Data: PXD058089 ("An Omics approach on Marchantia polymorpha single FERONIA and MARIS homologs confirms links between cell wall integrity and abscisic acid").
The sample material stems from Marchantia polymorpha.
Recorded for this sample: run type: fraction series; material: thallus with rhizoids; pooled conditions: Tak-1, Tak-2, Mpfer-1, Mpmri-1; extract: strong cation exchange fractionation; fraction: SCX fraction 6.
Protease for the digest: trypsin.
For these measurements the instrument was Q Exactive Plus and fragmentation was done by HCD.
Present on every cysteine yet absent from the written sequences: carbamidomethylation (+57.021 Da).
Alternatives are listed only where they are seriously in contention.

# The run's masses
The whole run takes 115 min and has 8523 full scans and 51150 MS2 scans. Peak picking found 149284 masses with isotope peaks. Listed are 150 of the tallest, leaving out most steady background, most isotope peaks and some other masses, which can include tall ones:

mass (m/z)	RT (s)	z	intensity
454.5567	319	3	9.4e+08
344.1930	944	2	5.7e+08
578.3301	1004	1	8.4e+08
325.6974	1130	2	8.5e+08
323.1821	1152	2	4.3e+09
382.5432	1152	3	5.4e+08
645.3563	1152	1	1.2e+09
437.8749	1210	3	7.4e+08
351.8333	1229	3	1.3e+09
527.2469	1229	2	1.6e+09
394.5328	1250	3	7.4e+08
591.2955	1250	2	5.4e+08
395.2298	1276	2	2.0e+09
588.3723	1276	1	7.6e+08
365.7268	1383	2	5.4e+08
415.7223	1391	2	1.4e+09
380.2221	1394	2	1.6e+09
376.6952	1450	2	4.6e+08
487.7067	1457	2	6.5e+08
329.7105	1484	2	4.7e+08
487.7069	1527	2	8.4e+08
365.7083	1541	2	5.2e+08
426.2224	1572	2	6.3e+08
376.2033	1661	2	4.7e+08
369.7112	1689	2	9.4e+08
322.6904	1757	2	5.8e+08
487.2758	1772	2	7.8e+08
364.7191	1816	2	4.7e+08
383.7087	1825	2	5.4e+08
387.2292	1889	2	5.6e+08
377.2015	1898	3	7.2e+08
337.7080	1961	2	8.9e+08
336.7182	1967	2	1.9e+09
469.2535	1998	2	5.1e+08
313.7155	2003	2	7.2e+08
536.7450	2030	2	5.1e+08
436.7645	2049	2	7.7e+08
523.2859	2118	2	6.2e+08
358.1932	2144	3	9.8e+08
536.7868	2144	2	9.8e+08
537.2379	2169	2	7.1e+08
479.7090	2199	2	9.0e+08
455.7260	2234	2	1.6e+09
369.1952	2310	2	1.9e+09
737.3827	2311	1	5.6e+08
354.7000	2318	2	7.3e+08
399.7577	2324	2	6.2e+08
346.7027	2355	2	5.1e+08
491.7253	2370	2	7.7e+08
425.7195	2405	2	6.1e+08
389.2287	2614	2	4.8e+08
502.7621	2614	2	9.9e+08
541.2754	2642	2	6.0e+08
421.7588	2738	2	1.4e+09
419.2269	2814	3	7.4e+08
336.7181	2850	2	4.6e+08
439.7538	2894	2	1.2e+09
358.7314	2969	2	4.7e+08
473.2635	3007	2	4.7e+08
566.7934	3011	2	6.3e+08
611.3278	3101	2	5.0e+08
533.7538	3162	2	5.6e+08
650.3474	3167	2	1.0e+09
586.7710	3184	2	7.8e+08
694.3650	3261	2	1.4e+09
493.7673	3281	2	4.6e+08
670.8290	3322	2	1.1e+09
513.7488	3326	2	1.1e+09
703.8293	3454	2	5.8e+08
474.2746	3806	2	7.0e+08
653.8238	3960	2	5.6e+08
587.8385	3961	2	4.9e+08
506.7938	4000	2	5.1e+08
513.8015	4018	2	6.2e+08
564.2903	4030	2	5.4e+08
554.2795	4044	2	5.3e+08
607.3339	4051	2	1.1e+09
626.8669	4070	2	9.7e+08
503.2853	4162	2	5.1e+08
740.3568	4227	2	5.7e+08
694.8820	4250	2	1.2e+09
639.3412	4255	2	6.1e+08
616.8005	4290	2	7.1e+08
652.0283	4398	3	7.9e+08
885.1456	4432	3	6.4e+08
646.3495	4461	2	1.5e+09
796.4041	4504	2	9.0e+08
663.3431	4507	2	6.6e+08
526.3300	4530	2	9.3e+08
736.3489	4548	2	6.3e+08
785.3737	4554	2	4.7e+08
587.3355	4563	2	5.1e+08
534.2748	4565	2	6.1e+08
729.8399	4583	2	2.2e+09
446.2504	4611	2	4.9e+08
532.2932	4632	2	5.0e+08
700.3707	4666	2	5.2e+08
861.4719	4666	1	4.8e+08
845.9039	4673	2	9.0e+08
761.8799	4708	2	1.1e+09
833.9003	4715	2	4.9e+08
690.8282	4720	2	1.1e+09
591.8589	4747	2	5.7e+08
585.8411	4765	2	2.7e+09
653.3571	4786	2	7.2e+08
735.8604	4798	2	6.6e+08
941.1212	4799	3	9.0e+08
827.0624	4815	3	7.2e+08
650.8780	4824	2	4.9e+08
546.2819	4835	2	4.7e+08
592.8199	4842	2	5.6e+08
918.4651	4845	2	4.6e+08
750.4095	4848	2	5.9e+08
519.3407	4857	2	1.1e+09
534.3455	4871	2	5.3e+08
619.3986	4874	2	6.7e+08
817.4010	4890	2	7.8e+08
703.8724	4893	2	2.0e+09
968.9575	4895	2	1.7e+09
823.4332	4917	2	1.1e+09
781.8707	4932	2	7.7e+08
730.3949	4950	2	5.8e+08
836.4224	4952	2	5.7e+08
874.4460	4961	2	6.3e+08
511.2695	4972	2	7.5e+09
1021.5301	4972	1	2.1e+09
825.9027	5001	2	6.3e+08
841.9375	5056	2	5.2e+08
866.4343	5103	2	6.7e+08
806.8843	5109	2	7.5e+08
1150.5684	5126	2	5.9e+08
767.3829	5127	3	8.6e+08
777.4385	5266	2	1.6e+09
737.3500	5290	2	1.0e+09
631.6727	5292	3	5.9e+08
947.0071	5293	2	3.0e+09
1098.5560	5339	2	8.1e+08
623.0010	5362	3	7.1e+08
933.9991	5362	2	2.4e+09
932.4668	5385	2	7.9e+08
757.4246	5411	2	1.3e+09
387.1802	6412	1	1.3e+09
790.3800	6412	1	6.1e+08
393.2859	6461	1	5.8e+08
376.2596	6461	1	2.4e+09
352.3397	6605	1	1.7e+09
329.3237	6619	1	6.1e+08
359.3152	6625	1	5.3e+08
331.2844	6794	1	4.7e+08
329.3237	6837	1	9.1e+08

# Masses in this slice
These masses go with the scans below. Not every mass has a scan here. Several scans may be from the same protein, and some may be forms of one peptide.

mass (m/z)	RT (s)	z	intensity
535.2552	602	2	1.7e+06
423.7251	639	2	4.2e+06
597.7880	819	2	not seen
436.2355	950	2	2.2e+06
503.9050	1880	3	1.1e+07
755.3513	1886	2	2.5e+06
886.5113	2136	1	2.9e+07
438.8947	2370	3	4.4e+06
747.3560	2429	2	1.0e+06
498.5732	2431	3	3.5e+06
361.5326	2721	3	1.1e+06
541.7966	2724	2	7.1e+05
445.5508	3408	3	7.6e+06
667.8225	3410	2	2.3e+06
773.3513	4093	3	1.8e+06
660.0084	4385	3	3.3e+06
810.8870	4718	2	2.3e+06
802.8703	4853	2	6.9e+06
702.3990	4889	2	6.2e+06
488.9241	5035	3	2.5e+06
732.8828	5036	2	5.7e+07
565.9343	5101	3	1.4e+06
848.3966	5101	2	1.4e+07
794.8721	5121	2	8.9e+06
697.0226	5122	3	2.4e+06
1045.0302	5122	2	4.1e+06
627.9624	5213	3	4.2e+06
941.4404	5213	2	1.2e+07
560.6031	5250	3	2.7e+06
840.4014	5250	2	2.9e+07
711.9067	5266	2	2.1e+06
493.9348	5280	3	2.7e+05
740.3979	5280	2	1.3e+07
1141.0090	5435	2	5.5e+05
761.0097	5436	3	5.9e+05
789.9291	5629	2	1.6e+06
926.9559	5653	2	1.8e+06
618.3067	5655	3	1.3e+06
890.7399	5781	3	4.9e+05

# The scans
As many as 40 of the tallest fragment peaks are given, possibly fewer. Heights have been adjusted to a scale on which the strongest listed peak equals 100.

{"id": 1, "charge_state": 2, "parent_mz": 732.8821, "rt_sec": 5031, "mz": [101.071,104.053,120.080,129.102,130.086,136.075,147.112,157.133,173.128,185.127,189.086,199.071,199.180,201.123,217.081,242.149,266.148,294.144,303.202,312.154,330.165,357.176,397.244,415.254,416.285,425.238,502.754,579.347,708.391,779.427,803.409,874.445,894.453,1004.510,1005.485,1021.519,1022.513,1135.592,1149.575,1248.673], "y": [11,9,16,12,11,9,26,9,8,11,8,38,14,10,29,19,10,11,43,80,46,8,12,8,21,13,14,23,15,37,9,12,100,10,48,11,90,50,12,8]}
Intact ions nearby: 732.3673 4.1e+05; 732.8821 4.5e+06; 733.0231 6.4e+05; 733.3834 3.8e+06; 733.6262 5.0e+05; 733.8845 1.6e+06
Marked peaks: 147.112 y(1) +K, 303.202 y(3) +GV, 416.285 y(4) +I, 579.347 y(5) +Y, 708.391 y(6) +E, 779.427 y(7) +A, 894.453 y(8) +D, 1022.513 y(9) +Q, 1135.592 y(10) +L, 1248.673 y(11) +L, 217.081 b(2) +ES, 330.165 b(3) +L, 129.102 y(1)-H2O, 130.086 y(1)-NH3, 1004.510 y(9)-H2O, 1005.485 y(9)-NH3, 502.754 y(9)-H2O^2, 199.071 b(2)-H2O, 312.154 b(3)-H2O, 425.238 b(4)-H2O, 189.086 a(2), 173.128 internal-SL-CO, 201.123 internal-SL, 242.149 internal-LQ, 357.176 internal-LQD, 101.071 imm(Q), 136.075 imm(Y)
Best hit: ESLLQDAEYIGVK, high
From: Malic enzyme (Mp_7g17310, A0AAF6C0Q8)

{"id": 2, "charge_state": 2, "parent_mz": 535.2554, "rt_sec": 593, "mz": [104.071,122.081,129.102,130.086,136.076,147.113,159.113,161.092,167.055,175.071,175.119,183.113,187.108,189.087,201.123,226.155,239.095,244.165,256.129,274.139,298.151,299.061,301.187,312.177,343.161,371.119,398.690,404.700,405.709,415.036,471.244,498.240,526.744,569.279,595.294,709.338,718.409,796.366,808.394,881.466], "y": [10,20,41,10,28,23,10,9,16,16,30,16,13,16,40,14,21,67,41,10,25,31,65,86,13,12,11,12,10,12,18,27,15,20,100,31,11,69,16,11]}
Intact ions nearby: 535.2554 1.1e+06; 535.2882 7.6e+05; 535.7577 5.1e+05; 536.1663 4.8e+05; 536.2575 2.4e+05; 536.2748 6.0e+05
Marked peaks: 175.119 y(1) +R, 312.177 y(2) +H, 498.240 y(4) +AD, 595.294 y(5) +P, 298.151 y(5)^2, 709.338 y(6) +N, 796.366 y(7) +S, 398.690 y(7)^2, 175.071 b(2) +SS, 274.139 b(3) +V, 256.129 b(3)-H2O, 343.161 b(4)-H2O, 526.744 p-NH3^2, 159.113 internal-SV-CO, 187.108 internal-SV
Best hit: SSVSNPADHR, high
From: LysM domain-containing protein (AXG93_4448s1050, A0A176VD03)

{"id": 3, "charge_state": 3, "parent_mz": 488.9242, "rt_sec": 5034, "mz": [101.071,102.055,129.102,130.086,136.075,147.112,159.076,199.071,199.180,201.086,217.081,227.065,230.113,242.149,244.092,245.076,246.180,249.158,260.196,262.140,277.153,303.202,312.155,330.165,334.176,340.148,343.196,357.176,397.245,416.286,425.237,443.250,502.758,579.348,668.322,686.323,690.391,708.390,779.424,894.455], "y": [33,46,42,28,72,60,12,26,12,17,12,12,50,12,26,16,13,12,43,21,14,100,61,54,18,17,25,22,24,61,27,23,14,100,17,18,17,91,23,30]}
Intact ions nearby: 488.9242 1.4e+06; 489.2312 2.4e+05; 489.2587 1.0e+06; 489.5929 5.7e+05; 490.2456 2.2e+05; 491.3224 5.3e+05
The same neutral mass as scan 1, in a different charge state and at about the same time. Recurring here: that scan's b(3), y(1), y(3), y(4), y(5), y(6), y(7) and y(8).
Marked peaks: 147.112 y(1) +K, 246.180 y(2) +V, 303.202 y(3) +G, 416.286 y(4) +I, 579.348 y(5) +Y, 708.390 y(6) +E, 779.424 y(7) +A, 894.455 y(8) +D, 217.081 b(2) +ES, 330.165 b(3) +L, 443.250 b(4) +L, 129.102 y(1)-H2O, 130.086 y(1)-NH3, 502.758 y(9)-H2O^2, 199.071 b(2)-H2O, 312.155 b(3)-H2O, 425.237 b(4)-H2O, 668.322 b(6)-H2O, 102.055 a(1), 201.086 internal-AE, 242.149 internal-LQ, 244.092 internal-QD, 249.158 internal-YI-CO, 277.153 internal-YI, 334.176 internal-YIG, 357.176 internal-LQD, 101.071 imm(Q), 136.075 imm(Y)
Best hit: ESLLQDAEYIGVK, high
From: Malic enzyme (Mp_7g17310, A0AAF6C0Q8)

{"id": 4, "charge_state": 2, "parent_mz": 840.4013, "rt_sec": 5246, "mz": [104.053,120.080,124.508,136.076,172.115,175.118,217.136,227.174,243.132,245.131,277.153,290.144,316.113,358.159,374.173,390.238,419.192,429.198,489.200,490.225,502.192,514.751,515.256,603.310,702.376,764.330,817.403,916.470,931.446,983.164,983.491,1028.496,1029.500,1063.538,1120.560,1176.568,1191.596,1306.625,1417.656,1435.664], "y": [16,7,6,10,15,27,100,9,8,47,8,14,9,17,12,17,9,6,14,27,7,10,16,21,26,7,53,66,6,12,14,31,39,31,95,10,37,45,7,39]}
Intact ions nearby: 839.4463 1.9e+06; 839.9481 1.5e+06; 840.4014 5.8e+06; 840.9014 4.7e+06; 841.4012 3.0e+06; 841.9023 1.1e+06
Marked peaks: 175.118 y(1) +R, 290.144 y(2) +D, 490.225 y(4) +AE, 603.310 y(5) +L, 702.376 y(6) +V, 817.403 y(7) +D, 916.470 y(8) +V, 1063.538 y(9) +F, 1120.560 y(10) +G, 1191.596 y(11) +A, 1306.625 y(12) +D, 1435.664 y(13) +E, 245.131 b(2) +ML, 374.173 b(3) +E, 489.200 b(4) +D, 764.330 b(7) +AGF, 1417.656 y(13)-H2O, 217.136 a(2), 243.132 internal-LE, 316.113 internal-EDA, 358.159 internal-LED, 419.192 internal-GFVD, 429.198 internal-LEDA, 104.053 imm(M), 120.080 imm(F)
Best hit: MLEDAGFVDVLAEDR, high
From: phosphoethanolamine N-methyltransferase (AXG93_4620s1080, A0A176VWV5)

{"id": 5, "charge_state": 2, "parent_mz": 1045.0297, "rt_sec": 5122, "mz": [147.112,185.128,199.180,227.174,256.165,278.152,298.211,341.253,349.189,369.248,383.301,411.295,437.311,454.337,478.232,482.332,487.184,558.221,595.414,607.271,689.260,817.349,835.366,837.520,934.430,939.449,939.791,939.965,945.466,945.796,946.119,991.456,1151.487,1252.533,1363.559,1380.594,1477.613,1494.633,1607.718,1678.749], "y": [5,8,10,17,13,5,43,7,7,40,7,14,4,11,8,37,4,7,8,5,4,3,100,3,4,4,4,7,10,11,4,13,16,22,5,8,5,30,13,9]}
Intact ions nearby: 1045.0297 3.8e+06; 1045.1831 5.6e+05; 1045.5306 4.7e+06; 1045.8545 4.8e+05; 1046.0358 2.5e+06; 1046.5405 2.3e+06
Marked peaks: 147.112 y(1) +K, 278.152 y(2) +M, 349.189 y(3) +A, 478.232 y(4) +E, 607.271 y(5) +E, 835.366 y(7) +PM, 934.430 y(8) +V, 991.456 y(9) +G, 1151.487 y(10) +C, 1252.533 y(11) +T, 1380.594 y(12) +Q, 1494.633 y(13) +N, 1607.718 y(14) +I, 1678.749 y(15) +A, 227.174 b(2) +LI, 298.211 b(3) +A, 411.295 b(4) +L, 482.332 b(5) +A, 595.414 b(6) +I, 837.520 b(8) +NQ, 817.349 y(7)-H2O, 1363.559 y(12)-NH3, 1477.613 y(13)-NH3, 199.180 a(2), 383.301 a(4), 454.337 a(5), 185.128 internal-IA, 256.165 internal-ALA, 369.248 internal-IALA, 487.184 internal-PMEE, 558.221 internal-PMEEA, 689.260 internal-PMEEAM
Best hit: LIALAINQTCGVPMEEAMK, high
From: Malic enzyme (Mp_7g17310, A0AAF6C0Q8)

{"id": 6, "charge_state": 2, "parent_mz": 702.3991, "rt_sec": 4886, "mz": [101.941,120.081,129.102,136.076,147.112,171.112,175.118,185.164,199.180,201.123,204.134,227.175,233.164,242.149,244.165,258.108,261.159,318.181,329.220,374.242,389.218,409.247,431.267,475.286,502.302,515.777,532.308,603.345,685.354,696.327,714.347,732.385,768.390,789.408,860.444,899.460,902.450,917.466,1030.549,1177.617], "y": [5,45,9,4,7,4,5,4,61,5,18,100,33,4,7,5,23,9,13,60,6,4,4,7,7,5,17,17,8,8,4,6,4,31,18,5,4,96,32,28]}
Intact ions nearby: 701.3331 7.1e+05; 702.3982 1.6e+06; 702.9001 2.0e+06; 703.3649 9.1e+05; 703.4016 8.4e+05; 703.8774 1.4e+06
Marked peaks: 147.112 y(1) +K, 204.134 y(2) +G, 475.286 y(5) +TGI, 532.308 y(6) +G, 603.345 y(7) +A, 732.385 y(8) +E, 789.408 y(9) +G, 860.444 y(10) +A, 917.466 y(11) +G, 515.777 y(12)^2 +L, 1177.617 y(13) +F, 227.175 b(2) +IL, 374.242 b(3) +F, 1030.549 b(11), 129.102 y(1)-H2O, 899.460 y(11)-H2O, 199.180 a(2), 171.112 internal-LG, 233.164 internal-LF-CO, 242.149 internal-LGA, 258.108 internal-AGE, 261.159 internal-LF, 318.181 internal-FLG, 389.218 internal-FLGA, 431.267 internal-LFLG, 120.081 imm(F)
Best hit: ILFLGAGEAGTGIGK, high
From: Malic enzyme (Mp_7g17310, A0AAF6C0Q8)

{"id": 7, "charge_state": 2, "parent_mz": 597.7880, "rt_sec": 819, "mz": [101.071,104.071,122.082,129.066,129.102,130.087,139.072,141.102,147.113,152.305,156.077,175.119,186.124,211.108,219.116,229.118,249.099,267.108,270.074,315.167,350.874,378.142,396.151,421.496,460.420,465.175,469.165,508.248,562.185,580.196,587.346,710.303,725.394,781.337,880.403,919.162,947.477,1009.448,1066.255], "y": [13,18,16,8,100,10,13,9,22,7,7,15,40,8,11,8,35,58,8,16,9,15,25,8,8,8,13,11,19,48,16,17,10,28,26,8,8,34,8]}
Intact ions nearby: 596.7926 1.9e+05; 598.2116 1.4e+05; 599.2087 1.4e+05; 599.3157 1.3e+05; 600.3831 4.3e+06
Marked peaks: 147.113 y(1) +K, 508.248 y(4) +MTE, 710.303 y(6) +SD, 781.337 y(7) +A, 880.403 y(8) +V, 1009.448 y(9) +E, 186.124 b(2) +GK, 315.167 b(3) +E, 129.102 y(1)-H2O, 130.087 y(1)-NH3
Best hit: GKEVASDMTEK, high
From: Uncharacterized protein (AXG93_115s1440, A0A176W623)

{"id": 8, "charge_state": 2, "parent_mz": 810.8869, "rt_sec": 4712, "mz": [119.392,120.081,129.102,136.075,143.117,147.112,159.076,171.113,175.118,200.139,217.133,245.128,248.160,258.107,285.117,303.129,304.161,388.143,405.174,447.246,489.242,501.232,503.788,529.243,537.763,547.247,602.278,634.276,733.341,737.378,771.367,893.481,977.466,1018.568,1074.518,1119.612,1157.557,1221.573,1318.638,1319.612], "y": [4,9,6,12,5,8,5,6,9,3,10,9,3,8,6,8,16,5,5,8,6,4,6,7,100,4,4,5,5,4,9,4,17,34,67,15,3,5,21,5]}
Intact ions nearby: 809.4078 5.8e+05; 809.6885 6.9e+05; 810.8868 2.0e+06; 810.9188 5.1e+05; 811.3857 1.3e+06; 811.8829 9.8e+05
Marked peaks: 175.118 y(1) +R, 304.161 y(2) +E, 634.276 y(5) +TND, 733.341 y(6) +V, 977.466 y(8) +PF, 1074.518 y(9) +P, 537.763 y(9)^2, 1318.638 y(11) +PF, 159.076 b(2) +AS, 303.129 b(4) +GS, 547.247 b(6) +PF, 285.117 b(4)-H2O, 529.243 b(6)-H2O, 217.133 internal-PF-CO, 245.128 internal-PF, 120.081 imm(F)
Best hit: ASGSPFPPFVTNDER, high
From: Malic enzyme (Mp_7g17310, A0AAF6C0Q8)

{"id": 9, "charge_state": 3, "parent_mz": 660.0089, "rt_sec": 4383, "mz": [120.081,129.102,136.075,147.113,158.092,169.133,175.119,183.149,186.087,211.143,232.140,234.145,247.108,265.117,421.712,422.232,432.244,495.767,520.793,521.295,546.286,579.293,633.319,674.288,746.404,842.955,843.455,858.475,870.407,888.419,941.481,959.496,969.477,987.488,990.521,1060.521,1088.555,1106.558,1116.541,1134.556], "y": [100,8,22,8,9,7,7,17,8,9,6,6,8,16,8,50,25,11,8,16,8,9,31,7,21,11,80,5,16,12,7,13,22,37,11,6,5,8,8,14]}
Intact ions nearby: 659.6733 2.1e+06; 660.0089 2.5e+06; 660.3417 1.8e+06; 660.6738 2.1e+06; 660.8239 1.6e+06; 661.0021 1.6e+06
Marked peaks: 147.113 y(1) +K, 234.145 y(2) +S, 432.244 y(4) +PT, 546.286 y(5) +N, 633.319 y(6) +S, 746.404 y(7) +L, 843.455 y(8) +P, 422.232 y(8)^2, 990.521 y(9) +F, 495.767 y(9)^2, 842.955 y(15)^2, 888.419 b(7), 987.488 b(8) +V, 1134.556 b(9) +F, 129.102 y(1)-H2O, 674.288 b(5)-H2O, 870.407 b(7)-H2O, 969.477 b(8)-H2O, 1116.541 b(9)-H2O, 265.117 a(2), 959.496 a(8), 1106.558 a(9), 183.149 internal-PL-CO, 211.143 internal-PL, 120.081 imm(F), 136.075 imm(Y)
Best hit: EYNERPVVFPLSNPTSK isolated at M+1, high
From: Malic enzyme (Mp_7g17310, A0AAF6C0Q8)

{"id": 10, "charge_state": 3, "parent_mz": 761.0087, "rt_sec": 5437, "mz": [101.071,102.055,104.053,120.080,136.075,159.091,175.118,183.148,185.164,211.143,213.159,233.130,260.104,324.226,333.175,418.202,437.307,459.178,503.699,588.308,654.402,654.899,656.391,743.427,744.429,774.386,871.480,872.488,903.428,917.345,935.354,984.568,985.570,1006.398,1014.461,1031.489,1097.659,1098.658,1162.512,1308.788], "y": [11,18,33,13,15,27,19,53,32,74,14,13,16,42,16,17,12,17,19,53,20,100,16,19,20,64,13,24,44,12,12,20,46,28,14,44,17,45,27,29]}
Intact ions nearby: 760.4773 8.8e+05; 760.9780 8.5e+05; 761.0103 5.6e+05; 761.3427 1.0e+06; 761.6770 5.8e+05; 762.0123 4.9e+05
Marked peaks: 175.118 y(1) +R, 418.202 y(3) +NE, 588.308 y(5) +GL, 774.386 y(6) +W, 903.428 y(7) +E, 1031.489 y(8) +Q, 935.354 b(8), 1006.398 b(9) +A, 1014.461 y(8)-NH3, 917.345 b(8)-H2O, 233.130 a(2), 101.071 imm(Q), 102.055 imm(E), 104.053 imm(M), 159.091 imm(W)
Best hit: M(ox)LEDAETEALMQEWGLNER, high
From: LysM domain-containing protein (AXG93_4448s1050, A0A176VD03)

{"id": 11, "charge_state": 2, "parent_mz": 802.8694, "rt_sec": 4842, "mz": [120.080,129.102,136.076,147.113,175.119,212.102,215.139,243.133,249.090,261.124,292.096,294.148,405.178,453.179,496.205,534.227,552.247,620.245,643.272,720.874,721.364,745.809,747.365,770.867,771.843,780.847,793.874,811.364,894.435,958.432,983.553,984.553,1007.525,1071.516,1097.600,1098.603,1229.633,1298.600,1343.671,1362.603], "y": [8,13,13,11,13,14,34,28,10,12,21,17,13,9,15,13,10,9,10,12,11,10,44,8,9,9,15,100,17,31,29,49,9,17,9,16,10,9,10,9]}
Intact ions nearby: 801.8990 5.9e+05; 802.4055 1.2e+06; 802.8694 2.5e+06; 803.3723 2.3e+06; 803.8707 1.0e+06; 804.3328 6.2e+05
Marked peaks: 147.113 y(1) +K, 294.148 y(2) +M(ox), 496.205 y(4) +SD, 643.272 y(5) +F, 811.364 y(7) +PA, 958.432 y(8) +F, 1071.516 y(9) +L, 1362.603 y(12) +SGM(ox), 243.133 b(2) +LE, 129.102 y(1)-H2O, 747.365 y(7)-CH4SO, 894.435 y(8)-CH4SO, 1298.600 y(12)-CH4SO, 215.139 a(2), 770.867 p-CH4SO^2, 261.124 internal-M(ox)L, 292.096 internal-SGM(ox), 405.178 internal-SGM(ox)L, 120.080 imm(F)
Best hit: LESGM(ox)LFPAFSDM(ox)K, high
From: Malic enzyme (Mp_7g17310, A0AAF6C0Q8)

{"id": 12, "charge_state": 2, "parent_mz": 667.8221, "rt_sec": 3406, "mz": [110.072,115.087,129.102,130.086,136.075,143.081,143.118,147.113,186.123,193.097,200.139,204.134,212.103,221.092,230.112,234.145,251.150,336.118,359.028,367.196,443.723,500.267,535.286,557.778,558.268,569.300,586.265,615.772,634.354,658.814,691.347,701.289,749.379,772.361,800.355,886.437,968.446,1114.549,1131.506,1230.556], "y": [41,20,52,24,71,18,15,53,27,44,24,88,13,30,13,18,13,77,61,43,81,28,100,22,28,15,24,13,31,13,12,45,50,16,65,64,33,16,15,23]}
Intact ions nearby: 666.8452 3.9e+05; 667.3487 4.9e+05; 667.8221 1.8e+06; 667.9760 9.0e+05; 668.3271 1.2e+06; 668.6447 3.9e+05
Marked peaks: 147.113 y(1) +K, 204.134 y(2) +G, 367.196 y(3) +Y, 535.286 y(5) +PA, 634.354 y(6) +V, 749.379 y(7) +D, 886.437 y(8) +H, 443.723 y(8)^2, 500.267 y(9)^2 +L, 1114.549 y(10) +D, 557.778 y(10)^2, 221.092 b(2) +GY, 336.118 b(3) +D, 586.265 b(5) +LH, 701.289 b(6) +D, 800.355 b(7) +V, 968.446 b(9) +PA, 1131.506 b(10) +Y, 129.102 y(1)-H2O, 130.086 y(1)-NH3, 186.123 y(2)-H2O, 193.097 a(2), 558.268 a(5), 772.361 a(7), 658.814 p-H2O^2, 251.150 internal-LH, 110.072 imm(H), 136.075 imm(Y)
Best hit: GYDLHDVPAYGK, high
From: phosphoethanolamine N-methyltransferase (AXG93_4620s1080, A0A176VWV5)

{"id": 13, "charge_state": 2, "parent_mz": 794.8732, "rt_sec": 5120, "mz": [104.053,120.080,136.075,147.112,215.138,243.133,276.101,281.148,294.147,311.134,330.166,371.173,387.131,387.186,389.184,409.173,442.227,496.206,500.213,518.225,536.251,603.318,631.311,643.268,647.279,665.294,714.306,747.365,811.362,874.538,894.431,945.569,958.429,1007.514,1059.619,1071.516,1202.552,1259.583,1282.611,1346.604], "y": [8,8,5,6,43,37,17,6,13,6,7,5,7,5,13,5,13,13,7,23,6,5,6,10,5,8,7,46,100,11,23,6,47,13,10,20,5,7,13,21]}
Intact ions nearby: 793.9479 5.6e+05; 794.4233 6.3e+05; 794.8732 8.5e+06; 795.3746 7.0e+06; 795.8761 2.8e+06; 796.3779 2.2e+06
Compared with scan 11, the neutral mass is about 15.99 Da lighter. Recurring here: that scan's b(2), y(1), y(2), y(4), y(5), y(7), y(8) and y(9). Shifted by that mass: scan 11's y(12) to 1346.604.
Marked peaks: 147.112 y(1) +K, 294.147 y(2) +M(ox), 409.173 y(3) +D, 496.206 y(4) +S, 643.268 y(5) +F, 714.306 y(6) +A, 811.362 y(7) +P, 958.429 y(8) +F, 1071.516 y(9) +L, 1202.552 y(10) +M, 1259.583 y(11) +G, 1346.604 y(12) +S, 243.133 b(2) +LE, 330.166 b(3) +S, 387.186 b(4) +G, 518.225 b(5) +M, 631.311 b(6) +L, 747.365 y(7)-CH4SO, 894.431 y(8)-CH4SO, 1007.514 y(9)-CH4SO, 1282.611 y(12)-CH4SO, 665.294 y(12)-NH3^2, 500.213 b(5)-H2O, 215.138 a(2), 603.318 a(6), 276.101 internal-SGM, 389.184 internal-SGML, 104.053 imm(M), 120.080 imm(F)
Best hit: LESGMLFPAFSDM(ox)K, high
From: Malic enzyme (Mp_7g17310, A0AAF6C0Q8)

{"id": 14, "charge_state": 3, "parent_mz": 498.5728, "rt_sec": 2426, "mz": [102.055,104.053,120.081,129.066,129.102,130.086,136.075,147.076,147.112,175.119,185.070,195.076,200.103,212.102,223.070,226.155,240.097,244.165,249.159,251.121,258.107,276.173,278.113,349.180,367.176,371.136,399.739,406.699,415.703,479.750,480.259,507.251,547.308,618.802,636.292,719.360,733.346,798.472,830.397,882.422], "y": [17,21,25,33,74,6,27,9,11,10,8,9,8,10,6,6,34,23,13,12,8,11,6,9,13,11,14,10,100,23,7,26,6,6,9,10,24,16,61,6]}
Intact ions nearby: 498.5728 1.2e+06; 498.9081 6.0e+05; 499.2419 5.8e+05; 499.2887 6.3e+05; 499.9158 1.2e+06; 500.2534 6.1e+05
Marked peaks: 175.119 y(1) +R, 349.180 y(3) +SS, 507.251 y(5) +GT, 636.292 y(6) +E, 733.346 y(7) +P, 367.176 y(7)^2, 830.397 y(8) +P, 415.703 y(8)^2, 479.750 y(9)^2 +K, 618.802 y(11)^2 +MF, 258.107 b(2) +EQ, 406.699 y(8)-H2O^2, 240.097 b(2)-H2O, 371.136 b(3)-H2O, 102.055 a(1), 226.155 internal-KP, 104.053 imm(M), 120.081 imm(F)
Best hit: EQMFKPPEGTSSR, high
From: Malic enzyme (Mp_7g17310, A0AAF6C0Q8)

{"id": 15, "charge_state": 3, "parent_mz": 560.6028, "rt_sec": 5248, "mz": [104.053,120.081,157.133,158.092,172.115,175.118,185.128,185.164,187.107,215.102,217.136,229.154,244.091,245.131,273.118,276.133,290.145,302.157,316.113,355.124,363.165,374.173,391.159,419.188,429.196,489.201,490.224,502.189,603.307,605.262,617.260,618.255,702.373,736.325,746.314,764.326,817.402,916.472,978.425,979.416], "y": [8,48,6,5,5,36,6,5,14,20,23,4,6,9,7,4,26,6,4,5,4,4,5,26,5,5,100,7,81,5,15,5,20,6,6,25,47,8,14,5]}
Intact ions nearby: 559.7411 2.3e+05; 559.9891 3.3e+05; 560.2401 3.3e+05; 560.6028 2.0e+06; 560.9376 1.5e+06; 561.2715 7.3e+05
Same neutral mass as scan 4, in a different charge state and at about the same time. Recurring here: that scan's b(7), y(1), y(2), y(4), y(5), y(6), y(7) and y(8).
Marked peaks: 175.118 y(1) +R, 290.145 y(2) +D, 419.188 y(3) +E, 490.224 y(4) +A, 603.307 y(5) +L, 302.157 y(5)^2, 702.373 y(6) +V, 817.402 y(7) +D, 916.472 y(8) +V, 245.131 b(2) +ML, 374.173 b(3) +E, 489.201 b(4) +D, 617.260 b(6) +AG, 764.326 b(7) +F, 978.425 b(9) +VD, 158.092 y(1)-NH3, 273.118 y(2)-NH3, 746.314 b(7)-H2O, 217.136 a(2), 736.325 a(7), 157.133 internal-LA-CO, 185.128 internal-LA, 187.107 internal-VD-CO, 215.102 internal-VD, 244.091 internal-DAG, 276.133 internal-AGF, 316.113 internal-EDA, 391.159 internal-DAGF, 429.196 internal-LEDA, 104.053 imm(M), 120.081 imm(F)
Best hit: MLEDAGFVDVLAEDR, high
From: phosphoethanolamine N-methyltransferase (AXG93_4620s1080, A0A176VWV5)

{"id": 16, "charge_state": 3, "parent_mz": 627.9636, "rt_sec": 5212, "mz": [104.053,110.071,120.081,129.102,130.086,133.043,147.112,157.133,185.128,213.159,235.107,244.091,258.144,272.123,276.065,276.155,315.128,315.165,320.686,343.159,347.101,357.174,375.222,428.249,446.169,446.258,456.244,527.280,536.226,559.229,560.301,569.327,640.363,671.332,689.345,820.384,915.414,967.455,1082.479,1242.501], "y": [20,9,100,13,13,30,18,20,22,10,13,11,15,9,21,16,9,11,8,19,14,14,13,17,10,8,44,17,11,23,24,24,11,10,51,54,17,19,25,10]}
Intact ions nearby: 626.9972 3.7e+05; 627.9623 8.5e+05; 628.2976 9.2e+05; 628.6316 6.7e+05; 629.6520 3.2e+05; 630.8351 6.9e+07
Marked peaks: 147.112 y(1) +K, 276.155 y(2) +E, 375.222 y(3) +V, 446.258 y(4) +A, 560.301 y(5) +N, 689.345 y(6) +E, 820.384 y(7) +M, 967.455 y(8) +F, 1082.479 y(9) +D, 1242.501 y(10) +C, 185.128 b(2) +IA, 357.174 b(4) +GD, 456.244 b(5) +V, 569.327 b(6) +L, 640.363 b(7) +A, 915.414 b(9) +CD, 129.102 y(1)-H2O, 130.086 y(1)-NH3, 258.144 y(2)-H2O, 428.249 y(4)-H2O, 671.332 y(6)-H2O, 157.133 a(2), 213.159 internal-VL, 244.091 internal-EN, 272.123 internal-GDV, 276.065 internal-CD, 315.128 internal-ENA, 343.159 internal-AGDV, 347.101 internal-ACD, 446.169 internal-MENA, 104.053 imm(M), 120.081 imm(F), 133.043 imm(C(cam))
Best hit: IAGDVLACDFMENAVEK, high
From: phosphoethanolamine N-methyltransferase (AXG93_4620s1080, A0A176VWV5)

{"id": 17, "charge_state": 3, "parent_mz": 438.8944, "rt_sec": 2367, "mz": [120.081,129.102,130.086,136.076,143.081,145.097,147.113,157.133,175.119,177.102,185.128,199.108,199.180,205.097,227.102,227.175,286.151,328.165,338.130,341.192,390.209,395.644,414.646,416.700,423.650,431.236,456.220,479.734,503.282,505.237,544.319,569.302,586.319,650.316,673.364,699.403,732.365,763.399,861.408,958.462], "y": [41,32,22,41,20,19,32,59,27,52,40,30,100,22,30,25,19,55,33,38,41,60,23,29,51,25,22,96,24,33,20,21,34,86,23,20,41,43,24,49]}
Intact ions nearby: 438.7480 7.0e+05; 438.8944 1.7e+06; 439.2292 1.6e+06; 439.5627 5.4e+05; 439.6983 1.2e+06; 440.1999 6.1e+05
Marked peaks: 147.113 y(1) +K, 341.192 y(3) +HG, 456.220 y(4) +D, 569.302 y(5) +I, 732.365 y(6) +Y, 861.408 y(7) +E, 958.462 y(8) +P, 479.734 y(8)^2, 185.128 b(2) +LA, 129.102 y(1)-H2O, 130.086 y(1)-NH3, 157.133 a(2), 136.076 imm(Y)
Best hit: LAATPEYIDHGK, high
From: LysM domain-containing protein (AXG93_4448s1050, A0A176VD03)

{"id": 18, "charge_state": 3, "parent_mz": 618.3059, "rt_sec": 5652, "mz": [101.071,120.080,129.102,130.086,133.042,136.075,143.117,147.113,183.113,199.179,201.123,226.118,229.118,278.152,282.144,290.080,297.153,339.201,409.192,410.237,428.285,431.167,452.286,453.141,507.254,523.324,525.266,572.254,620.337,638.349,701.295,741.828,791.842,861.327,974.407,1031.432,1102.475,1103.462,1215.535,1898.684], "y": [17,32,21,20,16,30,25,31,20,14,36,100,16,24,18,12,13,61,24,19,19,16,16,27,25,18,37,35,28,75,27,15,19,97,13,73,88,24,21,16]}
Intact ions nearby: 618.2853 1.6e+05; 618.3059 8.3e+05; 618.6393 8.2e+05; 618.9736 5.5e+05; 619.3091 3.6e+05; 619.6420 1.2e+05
Marked peaks: 147.113 y(1) +K, 278.152 y(2) +M, 409.192 y(3) +M, 572.254 y(4) +Y, 701.295 y(5) +E, 861.327 y(6) +C, 431.167 y(6)^2, 974.407 y(7) +I, 1031.432 y(8) +G, 1102.475 y(9) +A, 229.118 b(2) +EV, 525.266 b(5) +APQ, 638.349 b(6) +L, 129.102 y(1)-H2O, 130.086 y(1)-NH3, 282.144 b(3)-H2O, 507.254 b(5)-H2O, 620.337 b(6)-H2O, 201.123 a(2), 226.118 internal-PQ, 290.080 internal-CE, 297.153 internal-APQ, 339.201 internal-PQL, 410.237 internal-APQL, 452.286 internal-PQLI, 453.141 internal-CEY, 523.324 internal-PQLIA, 101.071 imm(Q), 133.042 imm(C(cam)), 136.075 imm(Y)
Best hit: EVAPQLIAGICEYMMK, high
From: Malic enzyme (Mp_7g17310, A0AAF6C0Q8)

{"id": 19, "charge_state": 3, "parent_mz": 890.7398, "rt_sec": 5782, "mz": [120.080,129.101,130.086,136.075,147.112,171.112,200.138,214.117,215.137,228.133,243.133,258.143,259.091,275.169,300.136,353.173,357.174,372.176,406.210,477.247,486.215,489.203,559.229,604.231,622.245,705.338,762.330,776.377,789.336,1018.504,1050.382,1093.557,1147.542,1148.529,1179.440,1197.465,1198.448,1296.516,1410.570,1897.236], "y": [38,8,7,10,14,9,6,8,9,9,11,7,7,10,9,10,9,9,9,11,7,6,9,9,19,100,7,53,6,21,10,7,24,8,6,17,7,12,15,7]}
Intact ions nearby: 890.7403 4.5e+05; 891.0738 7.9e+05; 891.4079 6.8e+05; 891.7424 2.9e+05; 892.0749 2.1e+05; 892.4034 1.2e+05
Marked peaks: 147.112 y(1) +K, 275.169 y(2) +Q, 406.210 y(3) +M, 477.247 y(4) +A, 705.338 y(6) +PM, 353.173 y(6)^2, 776.377 y(7) +A, 1018.504 y(9) +EL, 1147.542 y(10) +E, 622.245 b(7), 1050.382 b(11), 1197.465 b(12) +F, 1296.516 b(13) +V, 1410.570 b(14) +N, 129.101 y(1)-H2O, 130.086 y(1)-NH3, 258.143 y(2)-NH3, 489.203 b(6)-H2O, 604.231 b(7)-H2O, 1179.440 b(12)-H2O, 200.138 internal-NL-CO, 214.117 internal-VN, 215.137 internal-LE-CO, 228.133 internal-NL, 243.133 internal-LE, 259.091 internal-EE, 300.136 internal-APM, 357.174 internal-NLE, 372.176 internal-LEE, 486.215 internal-NLEE, 120.080 imm(F)
Best hit: GSGGFTDPSDEFVNLEELAPMAMQK, high
From: LysM domain-containing protein (AXG93_4448s1050, A0A176VD03)

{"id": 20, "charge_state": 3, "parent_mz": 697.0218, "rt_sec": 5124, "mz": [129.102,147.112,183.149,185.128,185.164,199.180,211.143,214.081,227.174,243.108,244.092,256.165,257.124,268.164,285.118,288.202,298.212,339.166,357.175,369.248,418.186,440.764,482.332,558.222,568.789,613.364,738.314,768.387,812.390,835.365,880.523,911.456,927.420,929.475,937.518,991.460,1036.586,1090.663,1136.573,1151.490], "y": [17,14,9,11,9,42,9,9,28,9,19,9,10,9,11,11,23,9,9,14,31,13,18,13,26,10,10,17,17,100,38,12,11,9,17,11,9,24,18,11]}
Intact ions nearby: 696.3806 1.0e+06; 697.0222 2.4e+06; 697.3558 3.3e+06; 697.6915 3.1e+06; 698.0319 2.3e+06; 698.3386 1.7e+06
The same neutral mass as scan 5, at another charge and at about the same time. Recurring here: that scan's b(2), b(3), b(5), y(1), y(7), y(9) and y(10).
Marked peaks: 147.112 y(1) +K, 738.314 y(6), 835.365 y(7) +P, 418.186 y(7)^2, 991.460 y(9) +GV, 1151.490 y(10) +C, 227.174 b(2) +LI, 298.212 b(3) +A, 482.332 b(5) +LA, 129.102 y(1)-H2O, 199.180 a(2), 185.128 internal-IA, 243.108 internal-NQ, 256.165 internal-ALA, 369.248 internal-IALA, 558.222 internal-PMEEA
Best hit: LIALAINQTCGVPMEEAMK, fairly high
From: Malic enzyme (Mp_7g17310, A0AAF6C0Q8)

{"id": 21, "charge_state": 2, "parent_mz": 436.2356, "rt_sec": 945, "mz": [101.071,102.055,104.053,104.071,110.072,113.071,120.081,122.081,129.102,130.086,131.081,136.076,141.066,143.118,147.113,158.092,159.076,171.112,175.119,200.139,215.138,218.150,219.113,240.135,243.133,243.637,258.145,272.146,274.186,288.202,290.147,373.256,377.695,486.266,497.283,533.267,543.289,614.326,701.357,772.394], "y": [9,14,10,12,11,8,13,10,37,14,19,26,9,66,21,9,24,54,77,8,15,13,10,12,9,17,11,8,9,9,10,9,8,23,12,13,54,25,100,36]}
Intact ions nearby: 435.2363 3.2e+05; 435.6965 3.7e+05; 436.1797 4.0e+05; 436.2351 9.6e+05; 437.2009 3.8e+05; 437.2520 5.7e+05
Marked peaks: 175.119 y(1) +R, 290.147 y(2) +D, 486.266 y(4) +PV, 243.637 y(4)^2, 543.289 y(5) +G, 272.146 y(5)^2, 614.326 y(6) +A, 701.357 y(7) +S, 772.394 y(8) +A, 171.112 b(2) +VA, 258.145 b(3) +S, 158.092 y(1)-NH3, 377.695 y(8)-H2O^2, 240.135 b(3)-H2O, 143.118 a(2), 131.081 internal-AS-CO, 141.066 internal-AS-H2O, 159.076 internal-AS
Best hit: VASAGPVDR, high
From: phosphoethanolamine N-methyltransferase (AXG93_4620s1080, A0A176VWV5)

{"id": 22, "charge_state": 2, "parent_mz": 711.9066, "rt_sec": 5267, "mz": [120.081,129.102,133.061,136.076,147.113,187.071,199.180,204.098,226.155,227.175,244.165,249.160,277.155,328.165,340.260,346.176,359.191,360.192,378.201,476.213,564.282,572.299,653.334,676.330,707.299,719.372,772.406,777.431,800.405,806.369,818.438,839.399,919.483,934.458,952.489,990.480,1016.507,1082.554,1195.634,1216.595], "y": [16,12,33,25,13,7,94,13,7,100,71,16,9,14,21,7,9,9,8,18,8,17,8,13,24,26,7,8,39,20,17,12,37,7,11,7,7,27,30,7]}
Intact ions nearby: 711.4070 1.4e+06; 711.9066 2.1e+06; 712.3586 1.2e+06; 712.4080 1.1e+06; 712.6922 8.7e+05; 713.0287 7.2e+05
Marked peaks: 147.113 y(1) +K, 244.165 y(2) +P, 359.191 y(3) +D, 572.299 y(6) +GGV, 719.372 y(7) +F, 360.192 y(7)^2, 818.438 y(8) +V, 919.483 y(9) +T, 1082.554 y(10) +Y, 1195.634 y(11) +L, 227.175 b(2) +II, 340.260 b(3) +L, 129.102 y(1)-H2O, 226.155 y(2)-H2O, 199.180 a(2), 249.160 internal-LY-CO, 277.155 internal-LY, 378.201 internal-LYT, 120.081 imm(F), 136.076 imm(Y)
Best hit: IILYTVFGGVDPK isolated at M+1, high
From: Malic enzyme (Mp_7g17310, A0AAF6C0Q8)

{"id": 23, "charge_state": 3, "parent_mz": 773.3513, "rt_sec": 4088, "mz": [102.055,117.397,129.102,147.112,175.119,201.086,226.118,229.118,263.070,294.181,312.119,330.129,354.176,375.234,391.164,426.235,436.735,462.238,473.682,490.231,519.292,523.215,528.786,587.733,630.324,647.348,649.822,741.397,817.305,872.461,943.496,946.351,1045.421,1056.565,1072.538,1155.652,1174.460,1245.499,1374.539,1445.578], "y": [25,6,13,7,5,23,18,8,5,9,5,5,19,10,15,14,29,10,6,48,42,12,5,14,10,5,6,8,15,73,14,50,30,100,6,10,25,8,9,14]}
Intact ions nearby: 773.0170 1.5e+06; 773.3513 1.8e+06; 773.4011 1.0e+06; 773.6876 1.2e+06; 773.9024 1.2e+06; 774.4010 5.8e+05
Marked peaks: 147.112 y(1) +K, 294.181 y(2) +F, 519.292 y(4) +PQ, 647.348 y(5) +Q, 872.461 y(7) +PQ, 436.735 y(7)^2, 943.496 y(8) +A, 1072.538 y(9) +E, 817.305 b(6), 946.351 b(7) +E, 473.682 b(7)^2, 1045.421 b(8) +V, 523.215 b(8)^2, 1174.460 b(9) +E, 587.733 b(9)^2, 1245.499 b(10) +A, 1374.539 b(11) +E, 1445.578 b(12) +A, 129.102 y(1)-H2O, 630.324 y(5)-NH3, 201.086 internal-EA, 226.118 internal-PQ, 229.118 internal-EV, 312.119 internal-EAE-H2O, 330.129 internal-EAE, 354.176 internal-PQQ, 102.055 imm(E)
Best hit: RWDDEDEVEAEAPQQPQFK isolated at M+1, high
From: LysM domain-containing protein (AXG93_4448s1050, A0A176VD03)

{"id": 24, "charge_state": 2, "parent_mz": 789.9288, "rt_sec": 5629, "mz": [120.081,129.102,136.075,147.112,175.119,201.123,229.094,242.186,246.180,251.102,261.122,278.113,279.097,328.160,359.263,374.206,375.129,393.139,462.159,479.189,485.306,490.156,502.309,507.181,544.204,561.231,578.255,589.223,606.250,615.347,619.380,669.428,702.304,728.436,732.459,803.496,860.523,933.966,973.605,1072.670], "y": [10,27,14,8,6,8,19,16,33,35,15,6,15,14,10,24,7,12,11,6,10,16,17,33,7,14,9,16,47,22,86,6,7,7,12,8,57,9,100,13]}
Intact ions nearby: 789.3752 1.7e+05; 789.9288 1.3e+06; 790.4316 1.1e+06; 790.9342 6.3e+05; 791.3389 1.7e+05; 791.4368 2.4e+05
Marked peaks: 246.180 y(2) +KV, 359.263 y(3) +L, 619.380 y(5) +PY, 732.459 y(6) +L, 803.496 y(7) +A, 860.523 y(8) +G, 973.605 y(9) +I, 1072.670 y(10) +V, 279.097 b(2) +DY, 393.139 b(3) +N, 507.181 b(4) +N, 606.250 b(5) +V, 375.129 b(3)-H2O, 490.156 b(4)-NH3, 589.223 b(5)-NH3, 702.304 b(6)-NH3, 251.102 a(2), 479.189 a(4), 578.255 a(5), 229.094 internal-NN, 242.186 internal-LK, 261.122 internal-PY, 278.113 internal-YN, 328.160 internal-NNV, 374.206 internal-LPY, 136.075 imm(Y)
Best hit: DYNNVIGALPYLKV, high
From: 50S ribosomal protein L35 (AXG93_1276s1070, A0A176WGX0)

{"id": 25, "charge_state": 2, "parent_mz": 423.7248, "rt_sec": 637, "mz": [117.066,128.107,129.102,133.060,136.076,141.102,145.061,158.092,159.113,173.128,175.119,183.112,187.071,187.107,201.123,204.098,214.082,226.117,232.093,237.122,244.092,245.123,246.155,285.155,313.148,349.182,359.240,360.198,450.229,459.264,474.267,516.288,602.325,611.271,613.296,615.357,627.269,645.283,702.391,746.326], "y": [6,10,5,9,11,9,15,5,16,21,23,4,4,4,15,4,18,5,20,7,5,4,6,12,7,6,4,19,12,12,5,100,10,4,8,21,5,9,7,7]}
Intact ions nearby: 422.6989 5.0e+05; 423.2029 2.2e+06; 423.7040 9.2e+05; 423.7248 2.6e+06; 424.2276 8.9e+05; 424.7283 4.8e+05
Marked peaks: 175.119 y(1) +R, 360.198 y(3) +AN, 459.264 y(4) +V, 516.288 y(5) +G, 615.357 y(6) +V, 702.391 y(7) +S, 145.061 b(2) +SG, 232.093 b(3) +S, 158.092 y(1)-NH3, 214.082 b(3)-H2O, 313.148 b(4)-H2O, 117.066 a(2), 204.098 a(3), 159.113 internal-SV-CO, 187.107 internal-SV, 285.155 internal-VAN
Best hit: SGSVGVANR, high
From: LysM domain-containing protein (AXG93_4448s1050, A0A176VD03)

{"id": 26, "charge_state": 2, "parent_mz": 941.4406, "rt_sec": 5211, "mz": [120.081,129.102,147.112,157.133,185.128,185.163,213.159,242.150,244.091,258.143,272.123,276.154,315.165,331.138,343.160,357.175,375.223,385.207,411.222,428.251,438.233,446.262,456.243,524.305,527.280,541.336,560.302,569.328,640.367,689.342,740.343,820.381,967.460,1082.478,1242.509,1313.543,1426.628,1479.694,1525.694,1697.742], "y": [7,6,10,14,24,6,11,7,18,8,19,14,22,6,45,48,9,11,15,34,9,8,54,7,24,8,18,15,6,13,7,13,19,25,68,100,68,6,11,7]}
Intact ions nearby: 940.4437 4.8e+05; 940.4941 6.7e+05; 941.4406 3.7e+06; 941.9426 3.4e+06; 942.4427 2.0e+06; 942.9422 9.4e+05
Same neutral mass as scan 16, in a different charge state and at about the same time. Shared peaks include scan 16's y(3), y(4), y(5), y(6), y(7), y(8), y(9) and y(10).
Marked peaks: 147.112 y(1) +K, 276.154 y(2) +E, 375.223 y(3) +V, 446.262 y(4) +A, 560.302 y(5) +N, 689.342 y(6) +E, 820.381 y(7) +M, 967.460 y(8) +F, 1082.478 y(9) +D, 1242.509 y(10) +C, 1313.543 y(11) +A, 1426.628 y(12) +L, 1525.694 y(13) +V, 1697.742 y(15) +GD, 185.128 b(2) +IA, 242.150 b(3) +G, 357.175 b(4) +D, 456.243 b(5) +V, 569.328 b(6) +L, 640.367 b(7) +A, 129.102 y(1)-H2O, 258.143 y(2)-H2O, 428.251 y(4)-H2O, 438.233 b(5)-H2O, 157.133 a(2), 541.336 a(6), 185.163 internal-VL-CO, 213.159 internal-VL, 244.091 internal-EN, 272.123 internal-GDV, 343.160 internal-AGDV, 385.207 internal-GDVL, 120.081 imm(F)
Best hit: IAGDVLACDFMENAVEK, high
From: phosphoethanolamine N-methyltransferase (AXG93_4620s1080, A0A176VWV5)

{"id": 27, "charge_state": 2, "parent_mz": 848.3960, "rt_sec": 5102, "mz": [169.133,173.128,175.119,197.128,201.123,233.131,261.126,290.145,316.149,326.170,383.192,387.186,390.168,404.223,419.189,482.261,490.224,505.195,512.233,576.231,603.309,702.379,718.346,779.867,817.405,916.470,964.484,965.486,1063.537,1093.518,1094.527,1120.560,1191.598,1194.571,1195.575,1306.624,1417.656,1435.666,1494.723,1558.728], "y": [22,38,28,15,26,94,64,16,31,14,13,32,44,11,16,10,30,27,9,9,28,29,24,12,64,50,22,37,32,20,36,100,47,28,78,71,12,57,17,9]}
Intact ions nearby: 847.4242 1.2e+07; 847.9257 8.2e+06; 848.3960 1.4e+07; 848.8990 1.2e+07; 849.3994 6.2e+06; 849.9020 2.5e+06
Relative to scan 4, this peptide measures about 15.99 Da heavier. Shared peaks include that scan's y(6), y(7), y(8), y(9), y(10), y(11), y(12) and y(13). Shifted by that mass: scan 4's b(2) to 261.126, b(3) to 390.168, b(4) to 505.195.
Marked peaks: 175.119 y(1) +R, 290.145 y(2) +D, 419.189 y(3) +E, 490.224 y(4) +A, 603.309 y(5) +L, 702.379 y(6) +V, 817.405 y(7) +D, 916.470 y(8) +V, 1063.537 y(9) +F, 1120.560 y(10) +G, 1191.598 y(11) +A, 1306.624 y(12) +D, 1435.666 y(13) +E, 261.126 b(2) +M(ox)L, 390.168 b(3) +E, 505.195 b(4) +D, 576.231 b(5) +A, 1417.656 y(13)-H2O, 197.128 b(2)-CH4SO, 326.170 b(3)-CH4SO, 512.233 b(5)-CH4SO, 233.131 a(2)
Best hit: M(ox)LEDAGFVDVLAEDR, high
From: phosphoethanolamine N-methyltransferase (AXG93_4620s1080, A0A176VWV5)
Another precursor seems to contribute: TVDALTEFVNAEAGTR/2 at m/z 847.42, with 201.123 b(2), 316.149 b(3), 387.186 b(4), 404.223 y(4), 718.346 y(7), 964.484 y(9), 1093.518 y(10), 1194.571 y(11)

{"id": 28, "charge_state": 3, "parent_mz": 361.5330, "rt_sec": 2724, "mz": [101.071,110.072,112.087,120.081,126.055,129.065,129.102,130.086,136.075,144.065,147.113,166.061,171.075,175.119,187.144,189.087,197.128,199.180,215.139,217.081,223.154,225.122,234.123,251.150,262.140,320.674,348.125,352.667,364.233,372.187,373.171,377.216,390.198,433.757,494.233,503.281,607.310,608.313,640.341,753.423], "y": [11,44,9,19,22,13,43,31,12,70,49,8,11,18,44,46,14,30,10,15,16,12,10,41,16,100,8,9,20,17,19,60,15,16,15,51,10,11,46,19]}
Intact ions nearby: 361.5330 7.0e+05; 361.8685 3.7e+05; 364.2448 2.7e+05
Marked peaks: 147.113 y(1) +K, 262.140 y(2) +D, 390.198 y(3) +Q, 503.281 y(4) +I, 640.341 y(5) +H, 320.674 y(5)^2, 753.423 y(6) +L, 377.216 y(6)^2, 433.757 y(7)^2 +I, 217.081 b(2) +DT, 129.102 y(1)-H2O, 130.086 y(1)-NH3, 372.187 y(3)-H2O, 373.171 y(3)-NH3, 189.087 a(2), 187.144 internal-TI-CO, 197.128 internal-TI-H2O, 215.139 internal-TI, 223.154 internal-LH-CO, 251.150 internal-LH, 364.233 internal-ILH, 494.233 internal-HIQD, 101.071 imm(Q), 110.072 imm(H)
Best hit: DTILHIQDK, high
From: phosphoethanolamine N-methyltransferase (AXG93_4620s1080, A0A176VWV5)

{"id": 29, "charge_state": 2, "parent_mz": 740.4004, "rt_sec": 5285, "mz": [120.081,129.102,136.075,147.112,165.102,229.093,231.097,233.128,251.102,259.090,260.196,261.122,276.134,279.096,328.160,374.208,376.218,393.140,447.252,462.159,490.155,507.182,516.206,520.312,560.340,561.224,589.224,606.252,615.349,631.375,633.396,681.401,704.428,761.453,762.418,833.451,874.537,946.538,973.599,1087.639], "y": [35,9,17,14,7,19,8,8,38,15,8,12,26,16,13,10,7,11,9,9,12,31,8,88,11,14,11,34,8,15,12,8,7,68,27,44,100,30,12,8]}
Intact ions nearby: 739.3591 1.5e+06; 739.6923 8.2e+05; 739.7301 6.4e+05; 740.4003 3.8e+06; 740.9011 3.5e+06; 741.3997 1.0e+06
Compared with scan 24, this peptide measures about 99.06 Da lighter. Recurring here: that scan's b(2), b(3), b(4) and b(5). Shifted by that mass: that scan's y(5) to 520.312 (y(4) here), y(6) to 633.396 (y(5) here), y(7) to 704.428 (y(6) here), y(8) to 761.453 (y(7) here), y(9) to 874.537 (y(8) here).
Marked peaks: 147.112 y(1) +K, 260.196 y(2) +L, 520.312 y(4) +PY, 633.396 y(5) +L, 704.428 y(6) +A, 761.453 y(7) +G, 874.537 y(8) +I, 973.599 y(9) +V, 1087.639 y(10) +N, 279.096 b(2) +DY, 393.140 b(3) +N, 507.182 b(4) +N, 606.252 b(5) +V, 129.102 y(1)-H2O, 490.155 b(4)-NH3, 589.224 b(5)-NH3, 251.102 a(2), 229.093 internal-NN, 233.128 internal-PY-CO, 261.122 internal-PY, 328.160 internal-NNV, 374.208 internal-LPY, 136.075 imm(Y)
Best hit: DYNNVIGALPYLK, fairly high
From: 50S ribosomal protein L35 (AXG93_1276s1070, A0A176WGX0)

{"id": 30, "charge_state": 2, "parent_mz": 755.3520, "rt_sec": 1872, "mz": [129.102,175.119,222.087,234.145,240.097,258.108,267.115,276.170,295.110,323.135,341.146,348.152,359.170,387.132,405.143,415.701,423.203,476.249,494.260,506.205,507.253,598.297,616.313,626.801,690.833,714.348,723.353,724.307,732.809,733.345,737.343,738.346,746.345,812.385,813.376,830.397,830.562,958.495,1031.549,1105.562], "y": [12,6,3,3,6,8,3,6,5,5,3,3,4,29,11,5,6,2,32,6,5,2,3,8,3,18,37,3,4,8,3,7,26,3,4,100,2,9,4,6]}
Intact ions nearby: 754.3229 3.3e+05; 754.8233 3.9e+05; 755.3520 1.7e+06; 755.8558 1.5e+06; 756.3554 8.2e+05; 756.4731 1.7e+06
Compared with scan 14, this peptide measures about 15.99 Da heavier. Shared peaks include scan 14's b(2), y(1), y(5), y(7), y(8) and y(8)^2. Moved by the same mass, divided by the ion's charge: scan 14's y(11)^2 to 626.801.
Marked peaks: 175.119 y(1) +R, 507.253 y(5), 733.345 y(7) +PE, 830.397 y(8) +P, 415.701 y(8)^2, 958.495 y(9) +K, 1105.562 y(10) +F, 626.801 y(11)^2 +M(ox), 690.833 y(12)^2 +Q, 258.108 b(2) +EQ, 405.143 b(3) +M(ox), 812.385 y(8)-H2O, 813.376 y(8)-NH3, 240.097 b(2)-H2O, 341.146 b(3)-CH4SO, 387.132 b(3)-H2O, 723.353 p-CH4SO^2, 746.345 p-H2O^2, 267.115 internal-M(ox)F-CO, 276.170 internal-FK, 295.110 internal-M(ox)F, 423.203 internal-M(ox)FK
Best hit: EQM(ox)FKPPEGTSSR, high
From: Malic enzyme (Mp_7g17310, A0AAF6C0Q8)

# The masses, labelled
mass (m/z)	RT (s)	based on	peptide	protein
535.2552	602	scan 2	SSVSNPADHR	LysM domain-containing protein (A0A176VD03)
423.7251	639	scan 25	SGSVGVANR	LysM domain-containing protein (A0A176VD03)
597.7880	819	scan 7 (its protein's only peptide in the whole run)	GKEVASDMTEK	Uncharacterized protein (A0A176W623) (rests on one peptide)
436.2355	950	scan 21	VASAGPVDR	phosphoethanolamine N-methyltransferase (A0A176VWV5)
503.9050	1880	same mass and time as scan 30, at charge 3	EQM(ox)FKPPEGTSSR	Malic enzyme (A0AAF6C0Q8)
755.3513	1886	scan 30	EQM(ox)FKPPEGTSSR	Malic enzyme (A0AAF6C0Q8)
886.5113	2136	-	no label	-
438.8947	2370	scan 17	LAATPEYIDHGK	LysM domain-containing protein (A0A176VD03)
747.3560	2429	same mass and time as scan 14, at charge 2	EQMFKPPEGTSSR	Malic enzyme (A0AAF6C0Q8)
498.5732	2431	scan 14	EQMFKPPEGTSSR	Malic enzyme (A0AAF6C0Q8)
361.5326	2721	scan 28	DTILHIQDK	phosphoethanolamine N-methyltransferase (A0A176VWV5)
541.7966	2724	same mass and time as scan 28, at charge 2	DTILHIQDK	phosphoethanolamine N-methyltransferase (A0A176VWV5)
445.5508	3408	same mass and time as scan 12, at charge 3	GYDLHDVPAYGK	phosphoethanolamine N-methyltransferase (A0A176VWV5)
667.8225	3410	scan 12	GYDLHDVPAYGK	phosphoethanolamine N-methyltransferase (A0A176VWV5)
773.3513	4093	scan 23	RWDDEDEVEAEAPQQPQFK isolated at M+1	LysM domain-containing protein (A0A176VD03)
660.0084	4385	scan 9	EYNERPVVFPLSNPTSK isolated at M+1	Malic enzyme (A0AAF6C0Q8)
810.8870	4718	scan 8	ASGSPFPPFVTNDER	Malic enzyme (A0AAF6C0Q8)
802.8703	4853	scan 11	LESGM(ox)LFPAFSDM(ox)K	Malic enzyme (A0AAF6C0Q8)
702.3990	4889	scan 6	ILFLGAGEAGTGIGK	Malic enzyme (A0AAF6C0Q8)
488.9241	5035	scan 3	ESLLQDAEYIGVK	Malic enzyme (A0AAF6C0Q8)
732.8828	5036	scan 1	ESLLQDAEYIGVK	Malic enzyme (A0AAF6C0Q8)
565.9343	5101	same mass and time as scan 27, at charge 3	M(ox)LEDAGFVDVLAEDR	phosphoethanolamine N-methyltransferase (A0A176VWV5)
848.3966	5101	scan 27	M(ox)LEDAGFVDVLAEDR	phosphoethanolamine N-methyltransferase (A0A176VWV5)
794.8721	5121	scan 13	LESGMLFPAFSDM(ox)K	Malic enzyme (A0AAF6C0Q8)
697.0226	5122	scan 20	LIALAINQTCGVPMEEAMK	Malic enzyme (A0AAF6C0Q8)
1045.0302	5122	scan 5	LIALAINQTCGVPMEEAMK	Malic enzyme (A0AAF6C0Q8)
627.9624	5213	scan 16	IAGDVLACDFMENAVEK	phosphoethanolamine N-methyltransferase (A0A176VWV5)
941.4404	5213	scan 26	IAGDVLACDFMENAVEK	phosphoethanolamine N-methyltransferase (A0A176VWV5)
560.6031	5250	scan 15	MLEDAGFVDVLAEDR	phosphoethanolamine N-methyltransferase (A0A176VWV5)
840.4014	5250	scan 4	MLEDAGFVDVLAEDR	phosphoethanolamine N-methyltransferase (A0A176VWV5)
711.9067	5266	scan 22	IILYTVFGGVDPK isolated at M+1	Malic enzyme (A0AAF6C0Q8)
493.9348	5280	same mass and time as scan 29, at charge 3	DYNNVIGALPYLK	50S ribosomal protein L35 (A0A176WGX0)
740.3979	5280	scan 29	DYNNVIGALPYLK	50S ribosomal protein L35 (A0A176WGX0)
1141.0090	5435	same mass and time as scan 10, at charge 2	M(ox)LEDAETEALMQEWGLNER	LysM domain-containing protein (A0A176VD03)
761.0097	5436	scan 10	M(ox)LEDAETEALMQEWGLNER	LysM domain-containing protein (A0A176VD03)
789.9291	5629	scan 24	DYNNVIGALPYLKV	50S ribosomal protein L35 (A0A176WGX0)
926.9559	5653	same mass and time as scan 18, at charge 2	EVAPQLIAGICEYMMK	Malic enzyme (A0AAF6C0Q8)
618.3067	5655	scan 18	EVAPQLIAGICEYMMK	Malic enzyme (A0AAF6C0Q8)
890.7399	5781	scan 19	GSGGFTDPSDEFVNLEELAPMAMQK	LysM domain-containing protein (A0A176VD03)

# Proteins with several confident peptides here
- Scans 1, 3, 5, 6, 8, 9, 11, 13, 14, 18, 20, 22 and 30: 9 peptides of Malic enzyme (Mp_7g17310, A0AAF6C0Q8). These scans cover residues 638-650, 664-676, 760-793, 860-876, 895-909, 958-987 and 1006-1018 of its 1019 residues.
- Scans 2, 10, 17, 19, 23 and 25: 6 peptides of LysM domain-containing protein (AXG93_4448s1050, A0A176VD03). These scans cover residues 669-678, 800-811, 1214-1232, 1395-1403, 1405-1429 and 1628-1646 of its 1783 residues.
- Scans 4, 12, 15, 16, 21, 26, 27 and 28: 5 peptides of phosphoethanolamine N-methyltransferase (AXG93_4620s1080, A0A176VWV5). These scans cover residues 87-103, 242-250, 371-379 and 420-446 of its 509 residues.
- Scans 24 and 29: 2 peptides of 50S ribosomal protein L35 (AXG93_1276s1070, A0A176WGX0). These scans cover residues 128-141 of its 145 residues.